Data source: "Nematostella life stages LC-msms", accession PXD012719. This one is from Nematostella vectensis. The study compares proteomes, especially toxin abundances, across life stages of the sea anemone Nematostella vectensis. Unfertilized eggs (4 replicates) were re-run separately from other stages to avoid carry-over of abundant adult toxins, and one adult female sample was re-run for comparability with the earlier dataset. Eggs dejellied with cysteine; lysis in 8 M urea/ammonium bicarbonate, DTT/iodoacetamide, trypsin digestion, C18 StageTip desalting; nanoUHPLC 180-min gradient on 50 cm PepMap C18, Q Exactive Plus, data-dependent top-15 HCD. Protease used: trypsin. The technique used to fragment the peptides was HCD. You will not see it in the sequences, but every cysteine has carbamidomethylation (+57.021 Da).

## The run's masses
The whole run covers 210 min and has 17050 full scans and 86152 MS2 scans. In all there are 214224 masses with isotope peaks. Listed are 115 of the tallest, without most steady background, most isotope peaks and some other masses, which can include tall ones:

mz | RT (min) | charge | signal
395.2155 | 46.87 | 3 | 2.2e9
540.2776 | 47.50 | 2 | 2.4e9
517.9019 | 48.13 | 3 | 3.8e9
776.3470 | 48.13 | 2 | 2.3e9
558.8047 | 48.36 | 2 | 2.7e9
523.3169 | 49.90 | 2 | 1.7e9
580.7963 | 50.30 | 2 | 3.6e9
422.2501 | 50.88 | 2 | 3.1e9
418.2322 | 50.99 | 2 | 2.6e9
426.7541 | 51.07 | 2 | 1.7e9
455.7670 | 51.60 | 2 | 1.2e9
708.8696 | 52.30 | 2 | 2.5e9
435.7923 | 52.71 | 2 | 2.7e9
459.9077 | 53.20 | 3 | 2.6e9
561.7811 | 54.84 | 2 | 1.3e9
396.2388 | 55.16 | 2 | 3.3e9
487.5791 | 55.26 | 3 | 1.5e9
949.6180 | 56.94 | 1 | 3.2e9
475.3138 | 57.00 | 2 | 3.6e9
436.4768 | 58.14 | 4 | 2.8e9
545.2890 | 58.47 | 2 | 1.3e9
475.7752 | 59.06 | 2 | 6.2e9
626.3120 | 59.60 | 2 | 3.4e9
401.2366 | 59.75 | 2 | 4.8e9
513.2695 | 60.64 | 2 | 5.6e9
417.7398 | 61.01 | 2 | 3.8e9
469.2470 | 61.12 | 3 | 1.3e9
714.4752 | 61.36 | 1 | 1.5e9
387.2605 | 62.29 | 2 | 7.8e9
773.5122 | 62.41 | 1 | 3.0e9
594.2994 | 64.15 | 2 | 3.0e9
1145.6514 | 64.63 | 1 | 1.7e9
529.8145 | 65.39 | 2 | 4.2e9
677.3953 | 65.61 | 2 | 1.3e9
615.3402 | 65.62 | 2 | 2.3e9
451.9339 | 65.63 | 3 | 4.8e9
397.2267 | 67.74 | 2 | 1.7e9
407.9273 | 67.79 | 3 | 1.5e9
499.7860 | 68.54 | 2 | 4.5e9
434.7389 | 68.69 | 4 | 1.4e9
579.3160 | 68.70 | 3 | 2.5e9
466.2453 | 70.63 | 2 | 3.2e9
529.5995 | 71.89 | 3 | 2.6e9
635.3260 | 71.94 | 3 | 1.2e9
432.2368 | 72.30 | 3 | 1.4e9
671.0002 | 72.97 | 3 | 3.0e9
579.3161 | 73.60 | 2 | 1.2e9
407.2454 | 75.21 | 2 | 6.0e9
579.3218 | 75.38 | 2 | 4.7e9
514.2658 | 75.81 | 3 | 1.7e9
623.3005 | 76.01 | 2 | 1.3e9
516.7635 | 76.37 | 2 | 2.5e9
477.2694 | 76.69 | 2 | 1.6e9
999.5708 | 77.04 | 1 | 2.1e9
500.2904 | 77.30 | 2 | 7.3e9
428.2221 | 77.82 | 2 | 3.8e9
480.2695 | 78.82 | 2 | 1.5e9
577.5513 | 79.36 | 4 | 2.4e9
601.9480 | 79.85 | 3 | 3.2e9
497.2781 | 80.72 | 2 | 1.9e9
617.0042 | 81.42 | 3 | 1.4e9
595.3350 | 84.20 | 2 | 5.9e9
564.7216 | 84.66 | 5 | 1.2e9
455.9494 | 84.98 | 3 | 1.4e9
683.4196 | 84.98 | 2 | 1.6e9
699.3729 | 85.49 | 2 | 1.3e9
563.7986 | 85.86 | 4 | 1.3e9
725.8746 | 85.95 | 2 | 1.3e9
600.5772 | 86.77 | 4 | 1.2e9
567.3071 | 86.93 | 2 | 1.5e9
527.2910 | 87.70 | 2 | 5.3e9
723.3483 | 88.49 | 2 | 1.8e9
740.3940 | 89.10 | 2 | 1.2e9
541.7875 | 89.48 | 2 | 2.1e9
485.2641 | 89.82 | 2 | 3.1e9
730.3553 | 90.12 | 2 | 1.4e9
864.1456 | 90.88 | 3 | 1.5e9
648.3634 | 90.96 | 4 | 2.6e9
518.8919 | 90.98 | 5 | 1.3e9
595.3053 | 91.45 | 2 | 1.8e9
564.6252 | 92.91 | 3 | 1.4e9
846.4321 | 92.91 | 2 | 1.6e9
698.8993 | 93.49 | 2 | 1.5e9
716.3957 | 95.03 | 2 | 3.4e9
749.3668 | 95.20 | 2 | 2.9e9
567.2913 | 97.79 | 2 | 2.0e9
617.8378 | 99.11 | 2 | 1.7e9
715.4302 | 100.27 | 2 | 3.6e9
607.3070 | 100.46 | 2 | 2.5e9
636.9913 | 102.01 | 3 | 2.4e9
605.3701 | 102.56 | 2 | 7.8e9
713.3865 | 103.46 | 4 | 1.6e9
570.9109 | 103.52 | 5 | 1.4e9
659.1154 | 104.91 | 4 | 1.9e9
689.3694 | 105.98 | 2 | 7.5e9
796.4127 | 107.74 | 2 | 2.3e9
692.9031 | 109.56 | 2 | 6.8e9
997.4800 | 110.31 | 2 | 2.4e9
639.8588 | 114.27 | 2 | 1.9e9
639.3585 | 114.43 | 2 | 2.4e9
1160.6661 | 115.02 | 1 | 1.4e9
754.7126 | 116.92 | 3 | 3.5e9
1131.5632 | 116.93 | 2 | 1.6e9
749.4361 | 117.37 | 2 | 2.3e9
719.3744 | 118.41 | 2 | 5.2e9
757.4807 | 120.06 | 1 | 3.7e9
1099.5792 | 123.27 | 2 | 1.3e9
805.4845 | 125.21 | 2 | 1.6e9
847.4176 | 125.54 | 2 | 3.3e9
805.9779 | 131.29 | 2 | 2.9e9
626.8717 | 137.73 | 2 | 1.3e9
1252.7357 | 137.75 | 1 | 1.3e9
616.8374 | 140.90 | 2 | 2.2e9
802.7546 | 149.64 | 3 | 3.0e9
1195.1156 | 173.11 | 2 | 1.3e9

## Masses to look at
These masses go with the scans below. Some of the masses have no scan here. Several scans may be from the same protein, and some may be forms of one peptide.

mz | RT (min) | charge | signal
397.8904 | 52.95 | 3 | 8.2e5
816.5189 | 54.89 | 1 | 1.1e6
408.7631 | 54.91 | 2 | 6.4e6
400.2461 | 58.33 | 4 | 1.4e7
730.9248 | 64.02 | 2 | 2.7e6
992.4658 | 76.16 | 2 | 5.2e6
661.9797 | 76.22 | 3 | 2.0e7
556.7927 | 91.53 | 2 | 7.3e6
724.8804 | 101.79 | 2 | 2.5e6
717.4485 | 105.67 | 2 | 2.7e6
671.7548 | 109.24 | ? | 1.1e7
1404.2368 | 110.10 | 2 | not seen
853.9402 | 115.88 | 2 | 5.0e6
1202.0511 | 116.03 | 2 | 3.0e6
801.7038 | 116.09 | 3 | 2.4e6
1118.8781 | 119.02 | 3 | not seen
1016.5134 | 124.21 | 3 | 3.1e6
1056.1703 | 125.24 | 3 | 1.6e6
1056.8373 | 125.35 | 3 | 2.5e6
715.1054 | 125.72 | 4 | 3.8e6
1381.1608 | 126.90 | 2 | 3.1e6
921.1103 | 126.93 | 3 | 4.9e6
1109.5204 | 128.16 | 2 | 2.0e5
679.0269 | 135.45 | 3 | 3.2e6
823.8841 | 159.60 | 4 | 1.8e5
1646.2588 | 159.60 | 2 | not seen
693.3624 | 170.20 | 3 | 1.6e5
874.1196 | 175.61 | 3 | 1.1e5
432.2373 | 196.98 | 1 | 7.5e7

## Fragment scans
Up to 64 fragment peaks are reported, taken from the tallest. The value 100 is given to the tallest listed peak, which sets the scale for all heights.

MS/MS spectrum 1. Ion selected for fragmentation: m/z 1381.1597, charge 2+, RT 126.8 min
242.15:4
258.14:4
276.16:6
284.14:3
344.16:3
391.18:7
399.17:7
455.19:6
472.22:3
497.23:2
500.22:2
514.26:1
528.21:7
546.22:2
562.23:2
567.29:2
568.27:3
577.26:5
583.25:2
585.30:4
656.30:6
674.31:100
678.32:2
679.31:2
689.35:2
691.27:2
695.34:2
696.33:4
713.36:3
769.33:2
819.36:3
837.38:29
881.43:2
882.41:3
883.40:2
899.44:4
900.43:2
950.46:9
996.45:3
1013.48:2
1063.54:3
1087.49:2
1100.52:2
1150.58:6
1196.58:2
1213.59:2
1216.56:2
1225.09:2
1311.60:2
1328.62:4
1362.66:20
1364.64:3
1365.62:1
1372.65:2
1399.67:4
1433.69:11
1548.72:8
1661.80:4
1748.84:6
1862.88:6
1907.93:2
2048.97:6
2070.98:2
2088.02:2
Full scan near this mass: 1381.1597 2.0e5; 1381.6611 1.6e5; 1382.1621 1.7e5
Annotated peaks: 276.16 y2; 391.18 y3; 577.26 y4; 674.31 y5; 837.38 y6; 950.46 y7; 1063.54 y8; 1150.58 y9; 1362.66 y11; 1433.69 y12; 1548.72 y13; 1661.80 y14; 1748.84 y15; 1862.88 y16; 2048.97 y17; 242.15 b2; 514.26 b5; 585.30 b6; 713.36 b7; 899.44 b8; 1013.48 b9; 1100.52 b10; 1213.59 b11; 1328.62 b12; 1399.67 b13; 258.14 y2-18; 656.30 y5-18; 819.36 y6-18; 497.23 b5-17; 567.29 b6-18; 568.27 b6-17; 695.34 b7-18; 696.33 b7-17; 881.43 b8-18; 882.41 b8-17; 996.45 b9-17; 1196.58 b11-17; 1311.60 b12-17; 2070.98 b19-17; 1372.65 precursor-17(2+); 284.14 PW internal; 344.16 TGNA internal; 399.17 PWD internal; 528.21 PWDE internal; 562.23 YPWD internal; 689.35 PDSLLY internal
Suggested sequence: IQTGNAQWNSLDAPDSLLYPWDEK (highly likely) / QITGNAQWNSLDAPDSLLYPWDEK (less likely)
The order of two neighbouring residues is in doubt.
Protein: Cytoplasmic aconitate hydratase (NEMVEDRAFT_v1g93721, A7RU37)

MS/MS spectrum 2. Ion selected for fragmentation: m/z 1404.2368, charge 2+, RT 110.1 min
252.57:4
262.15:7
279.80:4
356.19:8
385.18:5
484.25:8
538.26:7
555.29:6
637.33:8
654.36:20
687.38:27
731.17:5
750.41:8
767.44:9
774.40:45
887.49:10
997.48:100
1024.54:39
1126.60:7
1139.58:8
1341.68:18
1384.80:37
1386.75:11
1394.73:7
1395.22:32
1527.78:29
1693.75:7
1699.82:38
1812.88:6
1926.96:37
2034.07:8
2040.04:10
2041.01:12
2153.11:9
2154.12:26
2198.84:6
Annotated peaks: 262.15 y2; 687.38 y7; 774.40 y8; 887.49 y9; 1024.54 y10; 1139.58 y11; 1341.68 y13; 1527.78 y15; 1699.82 y17; 1812.88 y18; 1926.96 y19; 2040.04 y20; 2153.11 y21; 1126.60 y22(2+); 484.25 b5; 555.29 b6; 654.36 b7; 767.44 b8; 538.26 b6-17; 637.33 b7-17; 750.41 b8-17; 1394.73 precursor-18(2+); 1395.22 precursor-17(2+); 356.19 IQN internal; 2154.12 y21 iso1
Suggested sequence: GIQNAAVLLNLGDSVTTDHISPAGSISR picked at isotope +1 (almost certain)
Protein: Cytoplasmic aconitate hydratase (NEMVEDRAFT_v1g93721, A7RU37)

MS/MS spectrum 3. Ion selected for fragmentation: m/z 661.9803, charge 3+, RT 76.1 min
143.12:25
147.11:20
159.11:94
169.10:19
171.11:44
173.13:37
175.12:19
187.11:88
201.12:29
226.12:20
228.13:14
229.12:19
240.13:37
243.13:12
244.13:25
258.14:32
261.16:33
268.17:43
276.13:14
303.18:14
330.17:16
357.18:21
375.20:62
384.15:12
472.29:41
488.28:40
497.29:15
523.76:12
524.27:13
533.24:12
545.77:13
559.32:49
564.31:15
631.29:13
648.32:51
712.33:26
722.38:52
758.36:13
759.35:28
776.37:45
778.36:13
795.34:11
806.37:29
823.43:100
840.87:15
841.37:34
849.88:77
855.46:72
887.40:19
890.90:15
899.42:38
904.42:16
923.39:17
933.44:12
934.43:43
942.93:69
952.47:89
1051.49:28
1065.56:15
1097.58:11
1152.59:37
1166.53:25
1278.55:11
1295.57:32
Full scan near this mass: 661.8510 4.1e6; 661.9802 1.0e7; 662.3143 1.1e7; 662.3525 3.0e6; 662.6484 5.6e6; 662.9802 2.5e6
Annotated peaks: 147.11 y1; 261.16 y2; 375.20 y3; 488.28 y4; 648.32 y5; 776.37 y6; 904.42 y7; 1051.49 y8; 1166.53 y9; 1295.57 y10; 712.33 y11(2+); 806.37 y13(2+); 849.88 y14(2+); 899.42 y15(2+); 942.93 y16(2+); 187.11 b2; 933.44 b9; 244.13 y2-17; 631.29 y5-17; 759.35 y6-17; 887.40 y7-17; 1278.55 y10-17; 840.87 y14-18(2+); 841.37 y14-17(2+); 890.90 y15-17(2+); 169.10 b2-18; 268.17 b3-18; 159.11 a2; 228.13 LN internal; 240.13 KE-18 internal; 258.14 KE internal; 276.13 FQ internal
Suggested sequence: VSVSGMKEDFQQCLNNK (almost certain)
Protein: Cytoplasmic aconitate hydratase (NEMVEDRAFT_v1g93721, A7RU37)

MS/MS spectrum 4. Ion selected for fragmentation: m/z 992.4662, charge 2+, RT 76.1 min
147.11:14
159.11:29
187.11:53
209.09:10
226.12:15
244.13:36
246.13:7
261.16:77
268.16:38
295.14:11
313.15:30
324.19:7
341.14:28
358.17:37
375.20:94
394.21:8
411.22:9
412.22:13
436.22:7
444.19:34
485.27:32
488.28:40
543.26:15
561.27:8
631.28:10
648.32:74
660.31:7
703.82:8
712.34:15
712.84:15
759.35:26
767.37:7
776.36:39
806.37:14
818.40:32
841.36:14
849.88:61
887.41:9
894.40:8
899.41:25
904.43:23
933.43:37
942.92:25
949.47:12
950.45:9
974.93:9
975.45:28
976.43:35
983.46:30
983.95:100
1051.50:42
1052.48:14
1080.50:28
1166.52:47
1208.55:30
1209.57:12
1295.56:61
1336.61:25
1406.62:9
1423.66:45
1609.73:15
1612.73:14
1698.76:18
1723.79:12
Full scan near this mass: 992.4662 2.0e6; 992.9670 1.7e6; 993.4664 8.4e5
The same neutral mass as scan 3, at another charge and at about the same time. Shared peaks include that scan's y8, y9, y10, y11(2+), y13(2+), y14(2+), y15(2+) and y16(2+).
Annotated peaks: 147.11 y1; 261.16 y2; 375.20 y3; 488.28 y4; 648.32 y5; 776.36 y6; 904.43 y7; 1051.50 y8; 1166.52 y9; 1295.56 y10; 1423.66 y11; 712.34 y11(2+); 806.37 y13(2+); 1698.76 y14; 849.88 y14(2+); 899.41 y15(2+); 942.92 y16(2+); 187.11 b2; 561.27 b6; 818.40 b8; 933.43 b9; 1080.50 b10; 1208.55 b11; 1336.61 b12; 1609.73 b14; 1723.79 b15; 244.13 y2-17; 358.17 y3-17; 631.28 y5-17; 759.35 y6-17; 887.41 y7-17; 1406.62 y11-17; 703.82 y11-17(2+); 841.36 y14-17(2+); 268.16 b3-18; 412.22 b5-18; 543.26 b6-18; 660.31 b12-17(2+); 159.11 a2; 983.46 precursor-18(2+); 983.95 precursor-17(2+); 712.84 y11(2+) iso1
Suggested sequence: VSVSGMKEDFQQCLNNK (almost certain)
Protein: Cytoplasmic aconitate hydratase (NEMVEDRAFT_v1g93721, A7RU37)

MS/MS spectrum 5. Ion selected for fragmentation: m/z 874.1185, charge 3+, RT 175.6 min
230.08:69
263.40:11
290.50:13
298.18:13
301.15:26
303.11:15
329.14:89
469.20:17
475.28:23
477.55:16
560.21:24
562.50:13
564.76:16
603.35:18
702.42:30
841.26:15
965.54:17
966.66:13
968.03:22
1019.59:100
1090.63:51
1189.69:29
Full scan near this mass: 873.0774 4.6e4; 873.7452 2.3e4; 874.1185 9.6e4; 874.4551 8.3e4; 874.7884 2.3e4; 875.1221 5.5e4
Annotated peaks: 475.28 y4; 603.35 y5; 702.42 y6; 1019.59 y9; 1090.63 y10; 1189.69 y11; 230.08 b2; 329.14 b3; 560.21 b5; 301.15 a3; 298.18 SLP internal; 303.11 CAA internal
Suggested sequence: [+43.0058]-EGVCAASLPTTMGIVAGFLVQNTLK (about even)
Protein: Ubiquitin-like modifier-activating enzyme 5 (NEMVEDRAFT_v1g189522, A7SGA5), if the peptide is right

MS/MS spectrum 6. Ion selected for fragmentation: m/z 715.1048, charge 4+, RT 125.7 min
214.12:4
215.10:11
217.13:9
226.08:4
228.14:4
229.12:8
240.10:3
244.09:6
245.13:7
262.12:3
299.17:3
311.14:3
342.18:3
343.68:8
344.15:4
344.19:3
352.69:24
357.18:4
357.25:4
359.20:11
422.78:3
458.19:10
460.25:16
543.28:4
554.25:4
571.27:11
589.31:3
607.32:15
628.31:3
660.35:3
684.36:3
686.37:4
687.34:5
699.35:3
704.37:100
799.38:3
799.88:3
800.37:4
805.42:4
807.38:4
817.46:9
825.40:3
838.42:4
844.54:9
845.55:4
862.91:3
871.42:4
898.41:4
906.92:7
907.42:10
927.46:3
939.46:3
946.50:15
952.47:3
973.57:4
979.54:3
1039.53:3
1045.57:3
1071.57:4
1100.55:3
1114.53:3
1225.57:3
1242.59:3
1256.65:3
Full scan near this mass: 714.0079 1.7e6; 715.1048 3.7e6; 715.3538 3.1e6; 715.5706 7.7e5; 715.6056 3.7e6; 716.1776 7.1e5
Annotated peaks: 359.20 y3; 460.25 y4; 607.32 y5; 704.37 y6; 352.69 y6(2+); 817.46 y7; 946.50 y8; 1045.57 y9; 215.10 b2; 344.15 b3; 458.19 b4; 571.27 b5; 684.36 b6; 799.38 b7; 1242.59 b10; 807.38 b13(2+); 871.42 b14(2+); 906.92 b15(2+); 245.13 y2-17; 342.18 y3-17; 589.31 y5-18; 686.37 y6-18; 343.68 y6-18(2+); 554.25 b5-17; 1225.57 b10-17; 898.41 b15-17(2+); 543.28 a5; 226.08 EN-18 internal; 228.14 NI internal; 229.12 VE internal; 244.09 EN internal; 299.17 QAV internal; 357.18 ENI internal; 907.42 b15(2+) iso1
Suggested sequence: DVENILDWEKNQEQAVEIPFTPSR (almost certain)
Protein: Cytoplasmic aconitate hydratase (NEMVEDRAFT_v1g93721, A7RU37)

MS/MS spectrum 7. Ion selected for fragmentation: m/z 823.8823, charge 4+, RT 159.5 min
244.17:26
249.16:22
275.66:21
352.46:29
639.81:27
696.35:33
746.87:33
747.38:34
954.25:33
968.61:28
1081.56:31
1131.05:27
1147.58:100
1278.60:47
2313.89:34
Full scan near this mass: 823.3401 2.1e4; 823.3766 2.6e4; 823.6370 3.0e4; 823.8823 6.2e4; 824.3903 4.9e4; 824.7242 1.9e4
Annotated peaks: 1147.58 y9; 1278.60 y10; 639.81 y10(2+); 696.35 y11(2+); 746.87 y12(2+); 747.38 y12(2+) iso1
Suggested sequence: DINPDVEFEAYNYDITLMENFNHFLAR picked at isotope +2 (about even) / DIN[+0.9840]PDVEFEAYNYDITLMENFNHFLAR picked at isotope +1 (less likely) / DINPDVEFEAYN[+0.9840]YDITLMENFNHFLAR picked at isotope +1 (less likely)
Deamidation and a 13C precursor both add about 1 Da.
Protein: Ubiquitin-like modifier-activating enzyme 5 (NEMVEDRAFT_v1g189522, A7SGA5), if the peptide is right

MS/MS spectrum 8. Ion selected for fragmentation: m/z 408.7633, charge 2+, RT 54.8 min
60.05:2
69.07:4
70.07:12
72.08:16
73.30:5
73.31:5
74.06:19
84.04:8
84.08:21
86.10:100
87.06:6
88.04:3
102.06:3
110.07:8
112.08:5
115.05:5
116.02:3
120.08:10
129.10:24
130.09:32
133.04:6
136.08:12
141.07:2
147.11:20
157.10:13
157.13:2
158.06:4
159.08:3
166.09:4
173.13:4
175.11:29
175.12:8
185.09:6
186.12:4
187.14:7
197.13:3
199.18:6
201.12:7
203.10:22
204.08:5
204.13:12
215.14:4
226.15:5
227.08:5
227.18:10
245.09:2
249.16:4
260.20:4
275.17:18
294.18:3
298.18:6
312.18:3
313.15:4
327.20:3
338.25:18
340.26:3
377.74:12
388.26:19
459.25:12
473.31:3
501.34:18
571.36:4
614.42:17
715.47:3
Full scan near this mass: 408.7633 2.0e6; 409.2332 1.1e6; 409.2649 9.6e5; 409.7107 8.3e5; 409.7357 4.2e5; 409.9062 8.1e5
Annotated peaks: 147.11 y1; 204.13 y2; 275.17 y3; 388.26 y4; 501.34 y5; 614.42 y6; 715.47 y7; 203.10 b2; 129.10 y1-18; 130.09 y1-17; 186.12 y2-18; 185.09 b2-18; 298.18 b3-18; 74.06 a1; 175.11 a2; 187.14 TI-28 internal; 197.13 TI-18 internal; 199.18 II-28 internal; 215.14 TI internal; 227.18 II internal; 340.26 IIL internal; 84.08 imm. K-17; 86.10 imm. L/I
Suggested sequence: TTIILAGK (almost certain)
Protein: Cytoplasmic aconitate hydratase (NEMVEDRAFT_v1g93721, A7RU37)

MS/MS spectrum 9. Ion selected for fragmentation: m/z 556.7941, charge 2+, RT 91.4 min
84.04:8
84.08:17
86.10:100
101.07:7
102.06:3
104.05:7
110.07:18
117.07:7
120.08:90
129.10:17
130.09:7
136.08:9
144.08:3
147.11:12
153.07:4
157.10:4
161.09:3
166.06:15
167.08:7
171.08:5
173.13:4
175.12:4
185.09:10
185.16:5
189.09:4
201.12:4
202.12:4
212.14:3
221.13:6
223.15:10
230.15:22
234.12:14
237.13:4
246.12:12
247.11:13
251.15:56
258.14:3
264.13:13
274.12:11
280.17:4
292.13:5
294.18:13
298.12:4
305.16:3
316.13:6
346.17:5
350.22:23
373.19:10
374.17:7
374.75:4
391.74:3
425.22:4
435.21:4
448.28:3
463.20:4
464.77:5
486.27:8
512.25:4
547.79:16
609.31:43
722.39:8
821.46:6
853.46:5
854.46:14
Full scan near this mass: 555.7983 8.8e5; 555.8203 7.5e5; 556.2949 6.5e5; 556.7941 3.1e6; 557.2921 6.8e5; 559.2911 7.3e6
Annotated peaks: 147.11 y1; 294.18 y2; 425.22 y3; 512.25 y4; 609.31 y5; 305.16 y5(2+); 722.39 y6; 821.46 y7; 292.13 b2; 129.10 y1-18; 130.09 y1-17; 274.12 b2-18; 373.19 b3-18; 374.17 b3-17; 486.27 b4-18; 101.07 a1; 264.13 a2; 547.79 precursor-18(2+); 157.10 PS-28 internal; 167.08 PS-18 internal; 185.09 PS internal; 298.12 PSM-18 internal; 316.13 PSM internal; 463.20 PSMF internal; 84.04 imm. Q-17; 84.08 imm. K-17; 86.10 imm. L/I; 104.05 imm. M; 120.08 imm. F; 136.08 imm. Y
Suggested sequence: QYVIPSMFK (almost certain)
Protein: Cytoplasmic aconitate hydratase (NEMVEDRAFT_v1g93721, A7RU37)

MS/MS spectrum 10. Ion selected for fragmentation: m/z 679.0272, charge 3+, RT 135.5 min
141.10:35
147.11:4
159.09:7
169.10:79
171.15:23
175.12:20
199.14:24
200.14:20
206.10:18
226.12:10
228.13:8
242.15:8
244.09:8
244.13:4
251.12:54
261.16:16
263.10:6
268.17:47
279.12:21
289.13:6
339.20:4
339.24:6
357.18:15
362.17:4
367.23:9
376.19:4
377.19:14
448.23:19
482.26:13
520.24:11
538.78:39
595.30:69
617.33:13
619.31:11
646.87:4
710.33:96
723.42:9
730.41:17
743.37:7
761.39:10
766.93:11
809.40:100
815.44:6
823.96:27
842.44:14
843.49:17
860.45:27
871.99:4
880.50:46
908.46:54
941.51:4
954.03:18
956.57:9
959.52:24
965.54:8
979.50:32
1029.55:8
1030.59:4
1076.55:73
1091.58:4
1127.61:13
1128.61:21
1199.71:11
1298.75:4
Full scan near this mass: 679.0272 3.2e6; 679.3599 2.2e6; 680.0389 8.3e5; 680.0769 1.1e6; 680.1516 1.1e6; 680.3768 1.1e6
Annotated peaks: 175.12 y1; 377.19 y3; 448.23 y4; 595.30 y5; 710.33 y6; 809.40 y7; 908.46 y8; 979.50 y9; 1076.55 y10; 538.78 y10(2+); 199.14 b2; 860.45 b8; 959.52 b9; 1127.61 b11; 289.13 y2-17; 842.44 b8-18; 941.51 b9-18; 171.15 a2; 141.10 PA-28 internal; 169.10 PA internal; 242.15 LQ internal; 244.09 QD internal; 263.10 DF internal; 268.17 VPA internal; 357.18 LQD internal; 362.17 VDF internal; 367.23 VPAV internal
Suggested sequence: VVLQDFTGVPAVVDFAAMR (almost certain)
Protein: Cytoplasmic aconitate hydratase (NEMVEDRAFT_v1g93721, A7RU37)

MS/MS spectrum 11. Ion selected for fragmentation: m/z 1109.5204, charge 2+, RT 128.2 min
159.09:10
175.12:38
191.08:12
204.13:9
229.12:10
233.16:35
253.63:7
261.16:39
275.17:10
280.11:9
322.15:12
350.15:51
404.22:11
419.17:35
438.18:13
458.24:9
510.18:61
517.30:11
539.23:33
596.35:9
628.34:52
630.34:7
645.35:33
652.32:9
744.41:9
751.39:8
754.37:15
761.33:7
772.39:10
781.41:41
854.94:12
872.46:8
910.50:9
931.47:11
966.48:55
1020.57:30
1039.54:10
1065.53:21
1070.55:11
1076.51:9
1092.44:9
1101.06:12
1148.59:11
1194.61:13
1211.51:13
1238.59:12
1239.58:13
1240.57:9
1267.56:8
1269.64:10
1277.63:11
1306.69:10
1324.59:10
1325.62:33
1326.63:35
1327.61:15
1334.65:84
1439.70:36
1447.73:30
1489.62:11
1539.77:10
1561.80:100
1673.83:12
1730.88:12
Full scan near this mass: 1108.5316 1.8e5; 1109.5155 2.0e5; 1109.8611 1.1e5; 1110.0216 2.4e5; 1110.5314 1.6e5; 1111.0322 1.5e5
Annotated peaks: 438.18 y3; 539.23 y4; 652.32 y5; 751.39 y6; 966.48 y9; 1065.53 y10; 1306.69 y12; 1561.80 y15; 781.41 y15(2+); 854.94 y16(2+); 350.15 b2; 510.18 b3; 1447.73 y14-17; 322.15 a2; 159.09 imm. W
Suggested sequence: YWCFPGTQLVGSAVITCMK (highly likely)
Protein: Sushi domain-containing protein (NEMVEDRAFT_v1g98279, A7RZ29)

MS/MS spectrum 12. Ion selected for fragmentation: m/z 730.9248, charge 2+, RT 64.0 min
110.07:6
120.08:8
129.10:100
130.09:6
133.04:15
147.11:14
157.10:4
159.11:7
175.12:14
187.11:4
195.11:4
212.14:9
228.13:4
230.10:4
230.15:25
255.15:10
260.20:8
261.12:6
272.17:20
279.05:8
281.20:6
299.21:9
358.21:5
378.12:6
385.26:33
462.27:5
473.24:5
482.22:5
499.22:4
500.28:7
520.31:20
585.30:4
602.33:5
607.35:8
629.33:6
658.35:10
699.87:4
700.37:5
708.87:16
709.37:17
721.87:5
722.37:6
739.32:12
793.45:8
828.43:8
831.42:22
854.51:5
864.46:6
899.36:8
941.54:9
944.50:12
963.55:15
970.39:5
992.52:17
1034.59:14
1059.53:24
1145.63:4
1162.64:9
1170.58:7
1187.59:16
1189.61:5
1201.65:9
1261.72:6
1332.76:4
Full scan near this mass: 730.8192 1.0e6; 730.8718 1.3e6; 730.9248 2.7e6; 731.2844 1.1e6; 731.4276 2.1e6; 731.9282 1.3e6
Annotated peaks: 147.11 y1; 260.20 y2; 520.31 y4; 607.35 y5; 793.45 y7; 963.55 y9; 1034.59 y10; 1162.64 y11; 1261.72 y12; 1332.76 y13; 299.21 b3; 854.51 b9; 941.54 b10; 1201.65 b12; 129.10 y1-18; 130.09 y1-17; 1145.63 y11-17; 281.20 b3-18; 462.27 b10-18(2+)
Suggested sequence: KAVQAGLSVSPYIK (almost certain)
Protein: Cytoplasmic aconitate hydratase (NEMVEDRAFT_v1g93721, A7RU37)

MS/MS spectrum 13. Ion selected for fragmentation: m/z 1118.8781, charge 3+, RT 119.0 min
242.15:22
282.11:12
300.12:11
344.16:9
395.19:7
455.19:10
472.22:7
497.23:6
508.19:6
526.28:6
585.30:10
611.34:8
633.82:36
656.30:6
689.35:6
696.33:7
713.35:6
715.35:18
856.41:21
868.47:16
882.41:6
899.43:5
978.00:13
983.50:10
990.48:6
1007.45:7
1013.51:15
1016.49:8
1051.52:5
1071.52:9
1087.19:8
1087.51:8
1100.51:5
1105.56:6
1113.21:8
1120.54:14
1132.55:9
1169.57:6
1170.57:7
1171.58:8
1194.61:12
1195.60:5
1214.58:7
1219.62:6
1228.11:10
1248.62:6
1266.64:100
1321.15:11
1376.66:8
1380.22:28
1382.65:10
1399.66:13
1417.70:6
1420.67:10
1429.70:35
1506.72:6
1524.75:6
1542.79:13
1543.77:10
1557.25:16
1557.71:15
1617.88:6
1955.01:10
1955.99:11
Annotated peaks: 611.34 y5; 868.47 y7; 983.50 y8; 1169.57 y9; 1266.64 y10; 633.82 y10(2+); 1429.70 y11; 715.35 y11(2+); 1542.79 y12; 1955.01 y16; 978.00 y16(2+); 1013.51 y17(2+); 1228.11 y21(2+); 1321.15 y22(2+); 1420.67 y24(2+); 242.15 b2; 585.30 b6; 713.35 b7; 899.43 b8; 1100.51 b10; 1399.66 b13; 1248.62 y10-18; 1524.75 y12-18; 1376.66 y23-17(2+); 497.23 b5-17; 696.33 b7-17; 882.41 b8-17; 1195.60 b11-18; 1382.65 b13-17; 282.11 PDS-18 internal; 300.12 PDS internal; 344.16 TGNA internal; 526.28 PDSLL internal; 656.30 PWDEK internal; 689.35 PDSLLY internal; 1170.57 y9 iso1; 1171.58 y9 iso2
Suggested sequence: IQTGNAQWNSLDAPDSLLYPWDEKSTYIK picked at isotope +1 (highly likely)
Protein: Cytoplasmic aconitate hydratase (NEMVEDRAFT_v1g93721, A7RU37)

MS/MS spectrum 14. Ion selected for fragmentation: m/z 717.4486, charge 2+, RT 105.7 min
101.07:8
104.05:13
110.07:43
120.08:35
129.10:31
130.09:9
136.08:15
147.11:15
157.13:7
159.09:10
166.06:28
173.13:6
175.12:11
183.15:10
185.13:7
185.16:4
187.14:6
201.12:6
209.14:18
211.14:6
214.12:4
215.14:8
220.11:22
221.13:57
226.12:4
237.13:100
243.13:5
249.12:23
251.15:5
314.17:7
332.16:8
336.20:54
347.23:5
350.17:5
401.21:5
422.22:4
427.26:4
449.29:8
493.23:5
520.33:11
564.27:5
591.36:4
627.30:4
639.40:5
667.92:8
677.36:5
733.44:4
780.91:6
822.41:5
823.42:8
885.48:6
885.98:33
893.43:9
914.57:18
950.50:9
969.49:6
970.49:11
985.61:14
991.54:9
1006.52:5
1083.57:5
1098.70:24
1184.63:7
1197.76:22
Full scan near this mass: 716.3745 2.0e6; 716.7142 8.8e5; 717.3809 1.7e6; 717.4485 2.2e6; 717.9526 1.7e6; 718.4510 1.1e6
Annotated peaks: 147.11 y1; 347.23 y3; 591.36 y5; 914.57 y8; 985.61 y9; 1098.70 y10; 1197.76 y11; 667.92 y12(2+); 237.13 b2; 336.20 b3; 449.29 b4; 520.33 b5; 129.10 y1-18; 130.09 y1-17; 209.14 a2; 157.13 IA-28 internal; 173.13 LS-28 internal; 183.15 PI-28 internal; 185.13 IA internal; 201.12 LS internal; 211.14 PI internal; 332.16 MLS internal; 104.05 imm. M; 110.07 imm. H
Suggested sequence: VHVIAPILMLSIK (almost certain)
Protein: Clathrin/coatomer adaptor adaptin-like N-terminal domain-containing protein (NEMVEDRAFT_v1g134675, A7SW11)

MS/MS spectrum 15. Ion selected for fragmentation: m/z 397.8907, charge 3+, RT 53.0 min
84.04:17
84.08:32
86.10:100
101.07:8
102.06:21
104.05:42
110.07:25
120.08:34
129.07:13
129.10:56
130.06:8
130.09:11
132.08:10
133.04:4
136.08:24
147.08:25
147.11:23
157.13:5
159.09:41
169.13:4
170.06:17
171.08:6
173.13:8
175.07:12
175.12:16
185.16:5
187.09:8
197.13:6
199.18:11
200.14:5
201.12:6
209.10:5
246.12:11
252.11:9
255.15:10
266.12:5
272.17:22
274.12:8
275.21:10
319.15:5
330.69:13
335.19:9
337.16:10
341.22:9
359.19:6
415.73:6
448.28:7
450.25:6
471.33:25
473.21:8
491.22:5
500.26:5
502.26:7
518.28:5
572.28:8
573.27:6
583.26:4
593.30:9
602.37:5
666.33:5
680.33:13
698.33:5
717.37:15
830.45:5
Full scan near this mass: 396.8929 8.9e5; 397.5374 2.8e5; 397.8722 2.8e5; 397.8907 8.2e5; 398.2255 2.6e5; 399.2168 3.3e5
Annotated peaks: 147.11 y1; 275.21 y2; 471.33 y4; 602.37 y5; 491.22 b4; 129.10 y1-18; 130.09 y1-17; 473.21 b4-18; 572.28 b5-18; 573.27 b5-17; 101.07 a1; 84.04 imm. Q-17; 84.08 imm. K-17; 104.05 imm. M; 120.08 imm. F
Suggested sequence: QTFNVMPVKK (highly likely)
Protein: Uncharacterized protein (NEMVEDRAFT_v1g211304, A7SF37)

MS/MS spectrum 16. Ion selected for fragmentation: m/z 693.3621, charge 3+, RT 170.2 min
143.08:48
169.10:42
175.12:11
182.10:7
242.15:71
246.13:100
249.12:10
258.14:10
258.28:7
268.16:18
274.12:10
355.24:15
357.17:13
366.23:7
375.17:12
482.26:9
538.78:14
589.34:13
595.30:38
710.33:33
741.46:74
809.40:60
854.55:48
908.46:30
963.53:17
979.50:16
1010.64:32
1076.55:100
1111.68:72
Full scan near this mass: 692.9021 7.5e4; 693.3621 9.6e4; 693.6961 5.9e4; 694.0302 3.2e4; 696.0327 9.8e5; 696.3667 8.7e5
Relative to scan 10, the neutral mass is about 43.00 Da heavier. The peaks in common include that scan's y1, y5, y6, y7, y8, y9, y10 and y10(2+). Moved by the same mass: scan 10's b2 to 242.15.
Annotated peaks: 175.12 y1; 595.30 y5; 710.33 y6; 809.40 y7; 908.46 y8; 979.50 y9; 1076.55 y10; 538.78 y10(2+); 143.08 b1; 242.15 b2; 355.24 b3; 169.10 PA internal; 249.12 FT internal; 258.14 TGV internal; 268.16 VPA internal; 274.12 AAM internal; 482.26 PAVVD internal
Suggested sequence: [+43.0058]-VVLQDFTGVPAVVDFAAMR (highly likely)
Protein: Cytoplasmic aconitate hydratase (NEMVEDRAFT_v1g93721, A7RU37)

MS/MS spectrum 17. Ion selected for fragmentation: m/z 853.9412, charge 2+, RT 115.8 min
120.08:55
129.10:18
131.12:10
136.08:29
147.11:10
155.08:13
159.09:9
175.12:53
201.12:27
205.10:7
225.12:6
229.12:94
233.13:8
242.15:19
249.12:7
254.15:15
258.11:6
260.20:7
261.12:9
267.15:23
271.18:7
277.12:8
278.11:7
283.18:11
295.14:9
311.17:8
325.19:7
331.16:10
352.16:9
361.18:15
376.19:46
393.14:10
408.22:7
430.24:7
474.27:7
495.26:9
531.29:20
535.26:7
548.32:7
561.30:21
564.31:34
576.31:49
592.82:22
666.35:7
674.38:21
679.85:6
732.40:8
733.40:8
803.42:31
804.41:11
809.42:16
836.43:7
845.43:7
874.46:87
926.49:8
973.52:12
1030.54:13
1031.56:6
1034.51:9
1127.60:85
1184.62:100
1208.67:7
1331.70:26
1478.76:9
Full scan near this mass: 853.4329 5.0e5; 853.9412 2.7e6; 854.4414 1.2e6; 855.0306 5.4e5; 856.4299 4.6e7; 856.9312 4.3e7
Annotated peaks: 175.12 y1; 361.18 y3; 474.27 y4; 561.30 y5; 674.38 y6; 803.42 y7; 874.46 y8; 973.52 y9; 1030.54 y10; 1127.60 y11; 564.31 y11(2+); 1184.62 y12; 592.82 y12(2+); 1331.70 y13; 666.35 y13(2+); 1478.76 y14; 804.41 y15(2+); 229.12 b2; 376.19 b3; 201.12 a2; 845.43 precursor-17(2+); 155.08 GP internal; 205.10 FG internal; 249.12 EF-28 internal; 254.15 PGV internal; 267.15 FF-28 internal; 277.12 EF internal; 295.14 FF internal; 311.17 GPGV internal; 325.19 PGVA internal; 352.16 FFG internal; 120.08 imm. F
Suggested sequence: VEFFGPGVAELSIADR (almost certain)
Protein: Cytoplasmic aconitate hydratase (NEMVEDRAFT_v1g93721, A7RU37)

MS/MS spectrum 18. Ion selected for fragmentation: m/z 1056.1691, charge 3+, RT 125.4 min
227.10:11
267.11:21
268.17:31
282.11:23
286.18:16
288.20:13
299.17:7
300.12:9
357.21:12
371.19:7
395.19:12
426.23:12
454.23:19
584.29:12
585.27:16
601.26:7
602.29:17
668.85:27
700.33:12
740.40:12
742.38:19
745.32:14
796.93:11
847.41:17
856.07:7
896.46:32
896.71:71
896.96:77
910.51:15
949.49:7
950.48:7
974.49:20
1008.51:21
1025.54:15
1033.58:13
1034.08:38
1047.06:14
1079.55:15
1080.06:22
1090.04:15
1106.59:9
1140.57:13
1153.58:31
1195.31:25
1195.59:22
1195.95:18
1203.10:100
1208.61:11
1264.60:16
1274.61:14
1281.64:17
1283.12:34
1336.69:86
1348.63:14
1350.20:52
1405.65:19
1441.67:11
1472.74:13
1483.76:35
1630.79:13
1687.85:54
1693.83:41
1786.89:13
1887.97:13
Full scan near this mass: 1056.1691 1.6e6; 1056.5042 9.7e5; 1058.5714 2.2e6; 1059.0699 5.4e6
Annotated peaks: 288.20 y2; 910.51 y7; 1025.54 y8; 1140.57 y9; 1336.69 y11; 668.85 y11(2+); 1483.76 y12; 742.38 y12(2+); 1687.85 y14; 1786.89 y15; 1887.97 y16; 1008.51 y18(2+); 1090.04 y19(2+); 1203.10 y21(2+); 1283.12 y22(2+); 1348.63 y23(2+); 1405.65 y24(2+); 286.18 b3; 357.21 b4; 602.29 b6; 1274.61 y22-17(2+); 268.17 b3-18; 454.23 b5-17; 584.29 b6-18; 585.27 b6-17; 227.10 PE internal; 299.17 IAN internal
Suggested sequence: ATIANMCPEYGATVGFFPVDDKSMLYLR (almost certain)
Protein: Cytoplasmic aconitate hydratase (NEMVEDRAFT_v1g93721, A7RU37)

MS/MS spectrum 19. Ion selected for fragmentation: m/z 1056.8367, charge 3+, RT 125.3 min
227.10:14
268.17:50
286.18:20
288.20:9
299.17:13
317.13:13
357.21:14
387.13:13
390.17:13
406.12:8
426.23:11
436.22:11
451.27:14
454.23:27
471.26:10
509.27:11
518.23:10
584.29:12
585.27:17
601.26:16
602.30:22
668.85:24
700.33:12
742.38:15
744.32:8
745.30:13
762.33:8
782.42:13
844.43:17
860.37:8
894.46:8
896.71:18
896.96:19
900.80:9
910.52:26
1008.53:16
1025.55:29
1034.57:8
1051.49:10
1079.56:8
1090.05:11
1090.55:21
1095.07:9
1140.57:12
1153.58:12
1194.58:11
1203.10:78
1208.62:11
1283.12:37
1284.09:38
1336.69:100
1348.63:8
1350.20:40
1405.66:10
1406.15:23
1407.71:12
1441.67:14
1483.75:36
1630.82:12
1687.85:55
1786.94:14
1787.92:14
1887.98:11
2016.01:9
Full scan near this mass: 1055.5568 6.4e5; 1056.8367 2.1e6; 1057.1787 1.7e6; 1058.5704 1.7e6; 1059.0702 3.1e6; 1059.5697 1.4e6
Annotated peaks: 288.20 y2; 451.27 y3; 782.42 y6; 910.52 y7; 1025.55 y8; 1140.57 y9; 1336.69 y11; 668.85 y11(2+); 1483.75 y12; 742.38 y12(2+); 1630.82 y13; 1687.85 y14; 844.43 y14(2+); 1786.94 y15; 1887.98 y16; 2016.01 y18; 1008.53 y18(2+); 1090.05 y19(2+); 1203.10 y21(2+); 1283.12 y22(2+); 1348.63 y23(2+); 1405.66 y24(2+); 286.18 b3; 357.21 b4; 471.26 b5; 602.30 b6; 762.33 b7; 1194.58 y21-17(2+); 268.17 b3-18; 454.23 b5-17; 584.29 b6-18; 585.27 b6-17; 744.32 b7-18; 745.30 b7-17; 227.10 PE internal; 299.17 IAN internal; 317.13 ANM internal; 387.13 CPE internal; 390.17 PEY internal; 406.12 NMC internal; 518.23 PEYGA internal; 1090.55 y19(2+) iso1
Suggested sequence: ATIANMCPEYGATVGFFPVDDKSMLYLR picked at isotope +2 (almost certain)
Protein: Cytoplasmic aconitate hydratase (NEMVEDRAFT_v1g93721, A7RU37)

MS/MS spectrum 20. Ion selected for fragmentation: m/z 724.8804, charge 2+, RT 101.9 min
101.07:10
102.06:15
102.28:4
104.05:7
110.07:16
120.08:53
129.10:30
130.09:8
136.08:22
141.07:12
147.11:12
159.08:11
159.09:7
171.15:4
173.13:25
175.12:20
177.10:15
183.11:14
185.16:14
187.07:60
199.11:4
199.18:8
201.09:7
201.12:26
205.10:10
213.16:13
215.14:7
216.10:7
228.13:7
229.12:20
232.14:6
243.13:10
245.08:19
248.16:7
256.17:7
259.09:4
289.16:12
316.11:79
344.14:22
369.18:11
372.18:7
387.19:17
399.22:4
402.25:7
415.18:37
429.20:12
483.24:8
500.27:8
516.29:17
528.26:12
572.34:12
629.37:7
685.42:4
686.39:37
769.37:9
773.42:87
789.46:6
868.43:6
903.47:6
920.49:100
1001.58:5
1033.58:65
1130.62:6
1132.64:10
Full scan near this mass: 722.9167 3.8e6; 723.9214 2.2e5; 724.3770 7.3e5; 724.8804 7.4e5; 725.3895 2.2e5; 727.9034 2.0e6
Annotated peaks: 175.12 y1; 289.16 y2; 402.25 y3; 516.29 y4; 629.37 y5; 686.39 y6; 773.42 y7; 920.49 y8; 1033.58 y9; 1132.64 y10; 187.07 b2; 316.11 b3; 415.18 b4; 528.26 b5; 903.47 y8-17; 159.08 a2; 387.19 a4; 500.27 a5; 185.16 VL-28 internal; 201.12 EV-28 internal; 213.16 VL internal; 228.13 LN internal; 229.12 EV internal; 245.08 DE internal; 344.14 DEV internal; 102.06 imm. E; 120.08 imm. F
Suggested sequence: ADEVLFSGLNINR picked at isotope +1 (almost certain)
Protein: Uncharacterized protein (NEMVEDRAFT_v1g211304, A7SF37)

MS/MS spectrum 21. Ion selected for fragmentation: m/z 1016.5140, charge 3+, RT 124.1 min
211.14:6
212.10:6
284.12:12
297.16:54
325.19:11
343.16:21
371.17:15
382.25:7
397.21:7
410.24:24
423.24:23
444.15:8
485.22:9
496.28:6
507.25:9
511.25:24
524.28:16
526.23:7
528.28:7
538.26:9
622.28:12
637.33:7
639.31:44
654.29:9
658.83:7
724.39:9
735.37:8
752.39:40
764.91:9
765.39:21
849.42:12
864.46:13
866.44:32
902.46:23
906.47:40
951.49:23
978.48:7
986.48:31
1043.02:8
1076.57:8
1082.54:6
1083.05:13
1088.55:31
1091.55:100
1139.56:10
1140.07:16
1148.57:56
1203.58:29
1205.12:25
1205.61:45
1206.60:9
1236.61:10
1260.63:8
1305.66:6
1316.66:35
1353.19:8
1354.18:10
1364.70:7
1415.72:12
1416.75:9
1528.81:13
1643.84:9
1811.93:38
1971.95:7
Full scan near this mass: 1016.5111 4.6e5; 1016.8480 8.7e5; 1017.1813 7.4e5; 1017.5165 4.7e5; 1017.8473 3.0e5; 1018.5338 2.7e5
Annotated peaks: 423.24 y3; 538.26 y4; 637.33 y5; 765.39 y6; 864.46 y7; 951.49 y8; 1088.55 y9; 1203.58 y10; 1316.66 y11; 658.83 y11(2+); 1415.72 y12; 1528.81 y13; 764.91 y13(2+); 1643.84 y14; 1811.93 y16; 906.47 y16(2+); 1971.95 y17; 986.48 y17(2+); 1043.02 y18(2+); 1091.55 y19(2+); 1148.57 y20(2+); 1205.12 y21(2+); 1353.19 y24(2+); 343.16 b4; 511.25 b6; 639.31 b7; 752.39 b8; 866.44 b9; 1076.57 b11; 1236.61 b12; 1082.54 y19-18(2+); 1083.05 y19-17(2+); 1139.56 y20-18(2+); 1140.07 y20-17(2+); 1260.63 y22-17(2+); 622.28 b7-17; 735.37 b8-17; 849.42 b9-17; 211.14 PL internal; 212.10 NP internal; 284.12 DPA internal; 297.16 PAQ internal; 325.19 INP internal; 371.17 PLC internal; 397.21 PADL internal; 410.24 PAQI internal; 444.15 CPAD internal; 485.22 NPLC internal; 496.28 PADLV internal; 524.28 PAQIN internal; 654.29 PLCPAD internal; 1205.61 y21(2+) iso1
Suggested sequence: LGGDPAQINPLCPADLVIDHSVQVDFTR (almost certain)
Protein: Cytoplasmic aconitate hydratase (NEMVEDRAFT_v1g93721, A7RU37)

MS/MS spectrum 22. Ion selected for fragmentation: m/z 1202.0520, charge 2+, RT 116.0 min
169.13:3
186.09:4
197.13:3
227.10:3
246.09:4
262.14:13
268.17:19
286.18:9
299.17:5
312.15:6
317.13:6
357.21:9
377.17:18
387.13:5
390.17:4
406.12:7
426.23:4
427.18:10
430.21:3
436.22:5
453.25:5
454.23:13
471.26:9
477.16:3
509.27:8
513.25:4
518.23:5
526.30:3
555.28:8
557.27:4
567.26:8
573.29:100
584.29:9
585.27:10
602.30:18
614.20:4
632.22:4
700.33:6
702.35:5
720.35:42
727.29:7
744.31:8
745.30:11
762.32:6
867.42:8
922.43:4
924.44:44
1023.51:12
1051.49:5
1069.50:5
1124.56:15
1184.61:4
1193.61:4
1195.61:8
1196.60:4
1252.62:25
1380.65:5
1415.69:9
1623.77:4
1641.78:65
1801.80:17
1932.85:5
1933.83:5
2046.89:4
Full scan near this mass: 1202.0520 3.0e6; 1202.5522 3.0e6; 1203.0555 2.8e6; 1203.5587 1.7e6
Relative to scan 18, this peptide measures about 763.40 Da lighter. The peaks in common include scan 18's b3, b4 and b6. Moved by the same mass: that scan's y8 to 262.14 (y2 here), y11 to 573.29 (y5 here), y12 to 720.35 (y6 here), y14 to 924.44 (y8 here), y15 to 1023.51 (y9 here).
Annotated peaks: 262.14 y2; 377.17 y3; 573.29 y5; 720.35 y6; 867.42 y7; 924.44 y8; 1023.51 y9; 1124.56 y10; 1195.61 y11; 1252.62 y12; 1415.69 y13; 1641.78 y15; 1801.80 y16; 1932.85 y17; 2046.89 y18; 286.18 b3; 357.21 b4; 471.26 b5; 602.30 b6; 762.32 b7; 555.28 y5-18; 702.35 y6-18; 1623.77 y15-18; 268.17 b3-18; 453.25 b5-18; 454.23 b5-17; 584.29 b6-18; 585.27 b6-17; 744.31 b7-18; 745.30 b7-17; 169.13 PV-28 internal; 186.09 AN internal; 197.13 PV internal; 227.10 PE internal; 246.09 NM internal; 299.17 IAN internal; 312.15 PVD internal; 317.13 ANM internal; 387.13 CPE internal; 390.17 PEY internal; 406.12 NMC internal; 427.18 PVDD internal; 430.21 IANM internal; 477.16 ANMC internal; 518.23 PEYGA internal
Suggested sequence: ATIANMCPEYGATVGFFPVDDK (almost certain)
Protein: Cytoplasmic aconitate hydratase (NEMVEDRAFT_v1g93721, A7RU37)

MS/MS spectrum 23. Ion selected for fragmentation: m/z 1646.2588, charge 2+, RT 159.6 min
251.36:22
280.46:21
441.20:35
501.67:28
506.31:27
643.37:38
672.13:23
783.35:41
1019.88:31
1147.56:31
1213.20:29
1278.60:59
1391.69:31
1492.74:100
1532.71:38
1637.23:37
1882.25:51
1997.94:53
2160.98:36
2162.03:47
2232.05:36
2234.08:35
Annotated peaks: 506.31 y4; 643.37 y5; 1147.56 y9; 1278.60 y10; 1391.69 y11; 1492.74 y12; 1997.94 y16; 2160.98 y17; 2232.05 y18; 783.35 b7; 1637.23 precursor-17(2+); 441.20 PDVE internal
Suggested sequence: DINPDVEFEAYNYDITLMENFNHFLAR picked at isotope +1 (highly likely)
Protein: Ubiquitin-like modifier-activating enzyme 5 (NEMVEDRAFT_v1g189522, A7SGA5)

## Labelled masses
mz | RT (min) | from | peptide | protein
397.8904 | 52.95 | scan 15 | QTFNVMPVKK | Uncharacterized protein (A7SF37)
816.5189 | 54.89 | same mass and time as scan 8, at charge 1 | TTIILAGK | Cytoplasmic aconitate hydratase (A7RU37)
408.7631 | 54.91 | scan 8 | TTIILAGK | Cytoplasmic aconitate hydratase (A7RU37)
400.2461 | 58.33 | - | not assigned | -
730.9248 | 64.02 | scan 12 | KAVQAGLSVSPYIK | Cytoplasmic aconitate hydratase (A7RU37)
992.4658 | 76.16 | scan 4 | VSVSGMKEDFQQCLNNK | Cytoplasmic aconitate hydratase (A7RU37)
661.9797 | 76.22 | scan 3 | VSVSGMKEDFQQCLNNK | Cytoplasmic aconitate hydratase (A7RU37)
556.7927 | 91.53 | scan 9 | QYVIPSMFK | Cytoplasmic aconitate hydratase (A7RU37)
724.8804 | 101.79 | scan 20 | ADEVLFSGLNINR picked at isotope +1 | Uncharacterized protein (A7SF37)
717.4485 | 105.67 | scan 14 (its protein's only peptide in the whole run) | VHVIAPILMLSIK | Clathrin/coatomer adaptor adaptin-like N-terminal domain-containing protein (A7SW11) (rests on one peptide)
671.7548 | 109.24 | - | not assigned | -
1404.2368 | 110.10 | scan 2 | GIQNAAVLLNLGDSVTTDHISPAGSISR picked at isotope +1 | Cytoplasmic aconitate hydratase (A7RU37)
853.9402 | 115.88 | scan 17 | VEFFGPGVAELSIADR | Cytoplasmic aconitate hydratase (A7RU37)
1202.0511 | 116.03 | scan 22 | ATIANMCPEYGATVGFFPVDDK | Cytoplasmic aconitate hydratase (A7RU37)
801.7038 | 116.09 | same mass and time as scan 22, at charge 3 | ATIANMCPEYGATVGFFPVDDK | Cytoplasmic aconitate hydratase (A7RU37)
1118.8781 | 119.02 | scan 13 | IQTGNAQWNSLDAPDSLLYPWDEKSTYIK picked at isotope +1 | Cytoplasmic aconitate hydratase (A7RU37)
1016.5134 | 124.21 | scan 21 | LGGDPAQINPLCPADLVIDHSVQVDFTR | Cytoplasmic aconitate hydratase (A7RU37)
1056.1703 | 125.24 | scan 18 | ATIANMCPEYGATVGFFPVDDKSMLYLR | Cytoplasmic aconitate hydratase (A7RU37)
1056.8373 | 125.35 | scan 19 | ATIANMCPEYGATVGFFPVDDKSMLYLR picked at isotope +2 | Cytoplasmic aconitate hydratase (A7RU37)
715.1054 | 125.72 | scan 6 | DVENILDWEKNQEQAVEIPFTPSR | Cytoplasmic aconitate hydratase (A7RU37)
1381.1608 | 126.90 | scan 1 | IQTGNAQWNSLDAPDSLLYPWDEK | Cytoplasmic aconitate hydratase (A7RU37)
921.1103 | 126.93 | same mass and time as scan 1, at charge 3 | IQTGNAQWNSLDAPDSLLYPWDEK | Cytoplasmic aconitate hydratase (A7RU37)
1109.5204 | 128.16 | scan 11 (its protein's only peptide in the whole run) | YWCFPGTQLVGSAVITCMK | Sushi domain-containing protein (A7RZ29) (rests on one peptide)
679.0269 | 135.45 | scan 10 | VVLQDFTGVPAVVDFAAMR | Cytoplasmic aconitate hydratase (A7RU37)
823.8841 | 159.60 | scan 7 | DINPDVEFEAYNYDITLMENFNHFLAR picked at isotope +2 (only a guess) | Ubiquitin-like modifier-activating enzyme 5 (A7SGA5), if the peptide is right
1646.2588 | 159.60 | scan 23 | DINPDVEFEAYNYDITLMENFNHFLAR picked at isotope +1 | Ubiquitin-like modifier-activating enzyme 5 (A7SGA5)
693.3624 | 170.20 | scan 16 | [+43.0058]-VVLQDFTGVPAVVDFAAMR | Cytoplasmic aconitate hydratase (A7RU37)
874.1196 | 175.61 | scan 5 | [+43.0058]-EGVCAASLPTTMGIVAGFLVQNTLK (only a guess) | Ubiquitin-like modifier-activating enzyme 5 (A7SGA5), if the peptide is right
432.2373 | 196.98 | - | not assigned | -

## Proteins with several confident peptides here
- Scans 1, 2, 3, 4, 6, 8, 9, 10, 12, 13, 16, 17, 18, 19, 21 and 22: 13 peptides of Cytoplasmic aconitate hydratase (NEMVEDRAFT_v1g93721, A7RU37). These scans cover residues 32-74, 80-107, 251-294, 353-369, 428-441, 575-583, 589-617, 634-661 and 738-745 of its 862 residues.
- Scans 15 and 20: 2 peptides of Uncharacterized protein (NEMVEDRAFT_v1g211304, A7SF37). These scans cover residues 280-289 and 2719-2731 of its 3258 residues.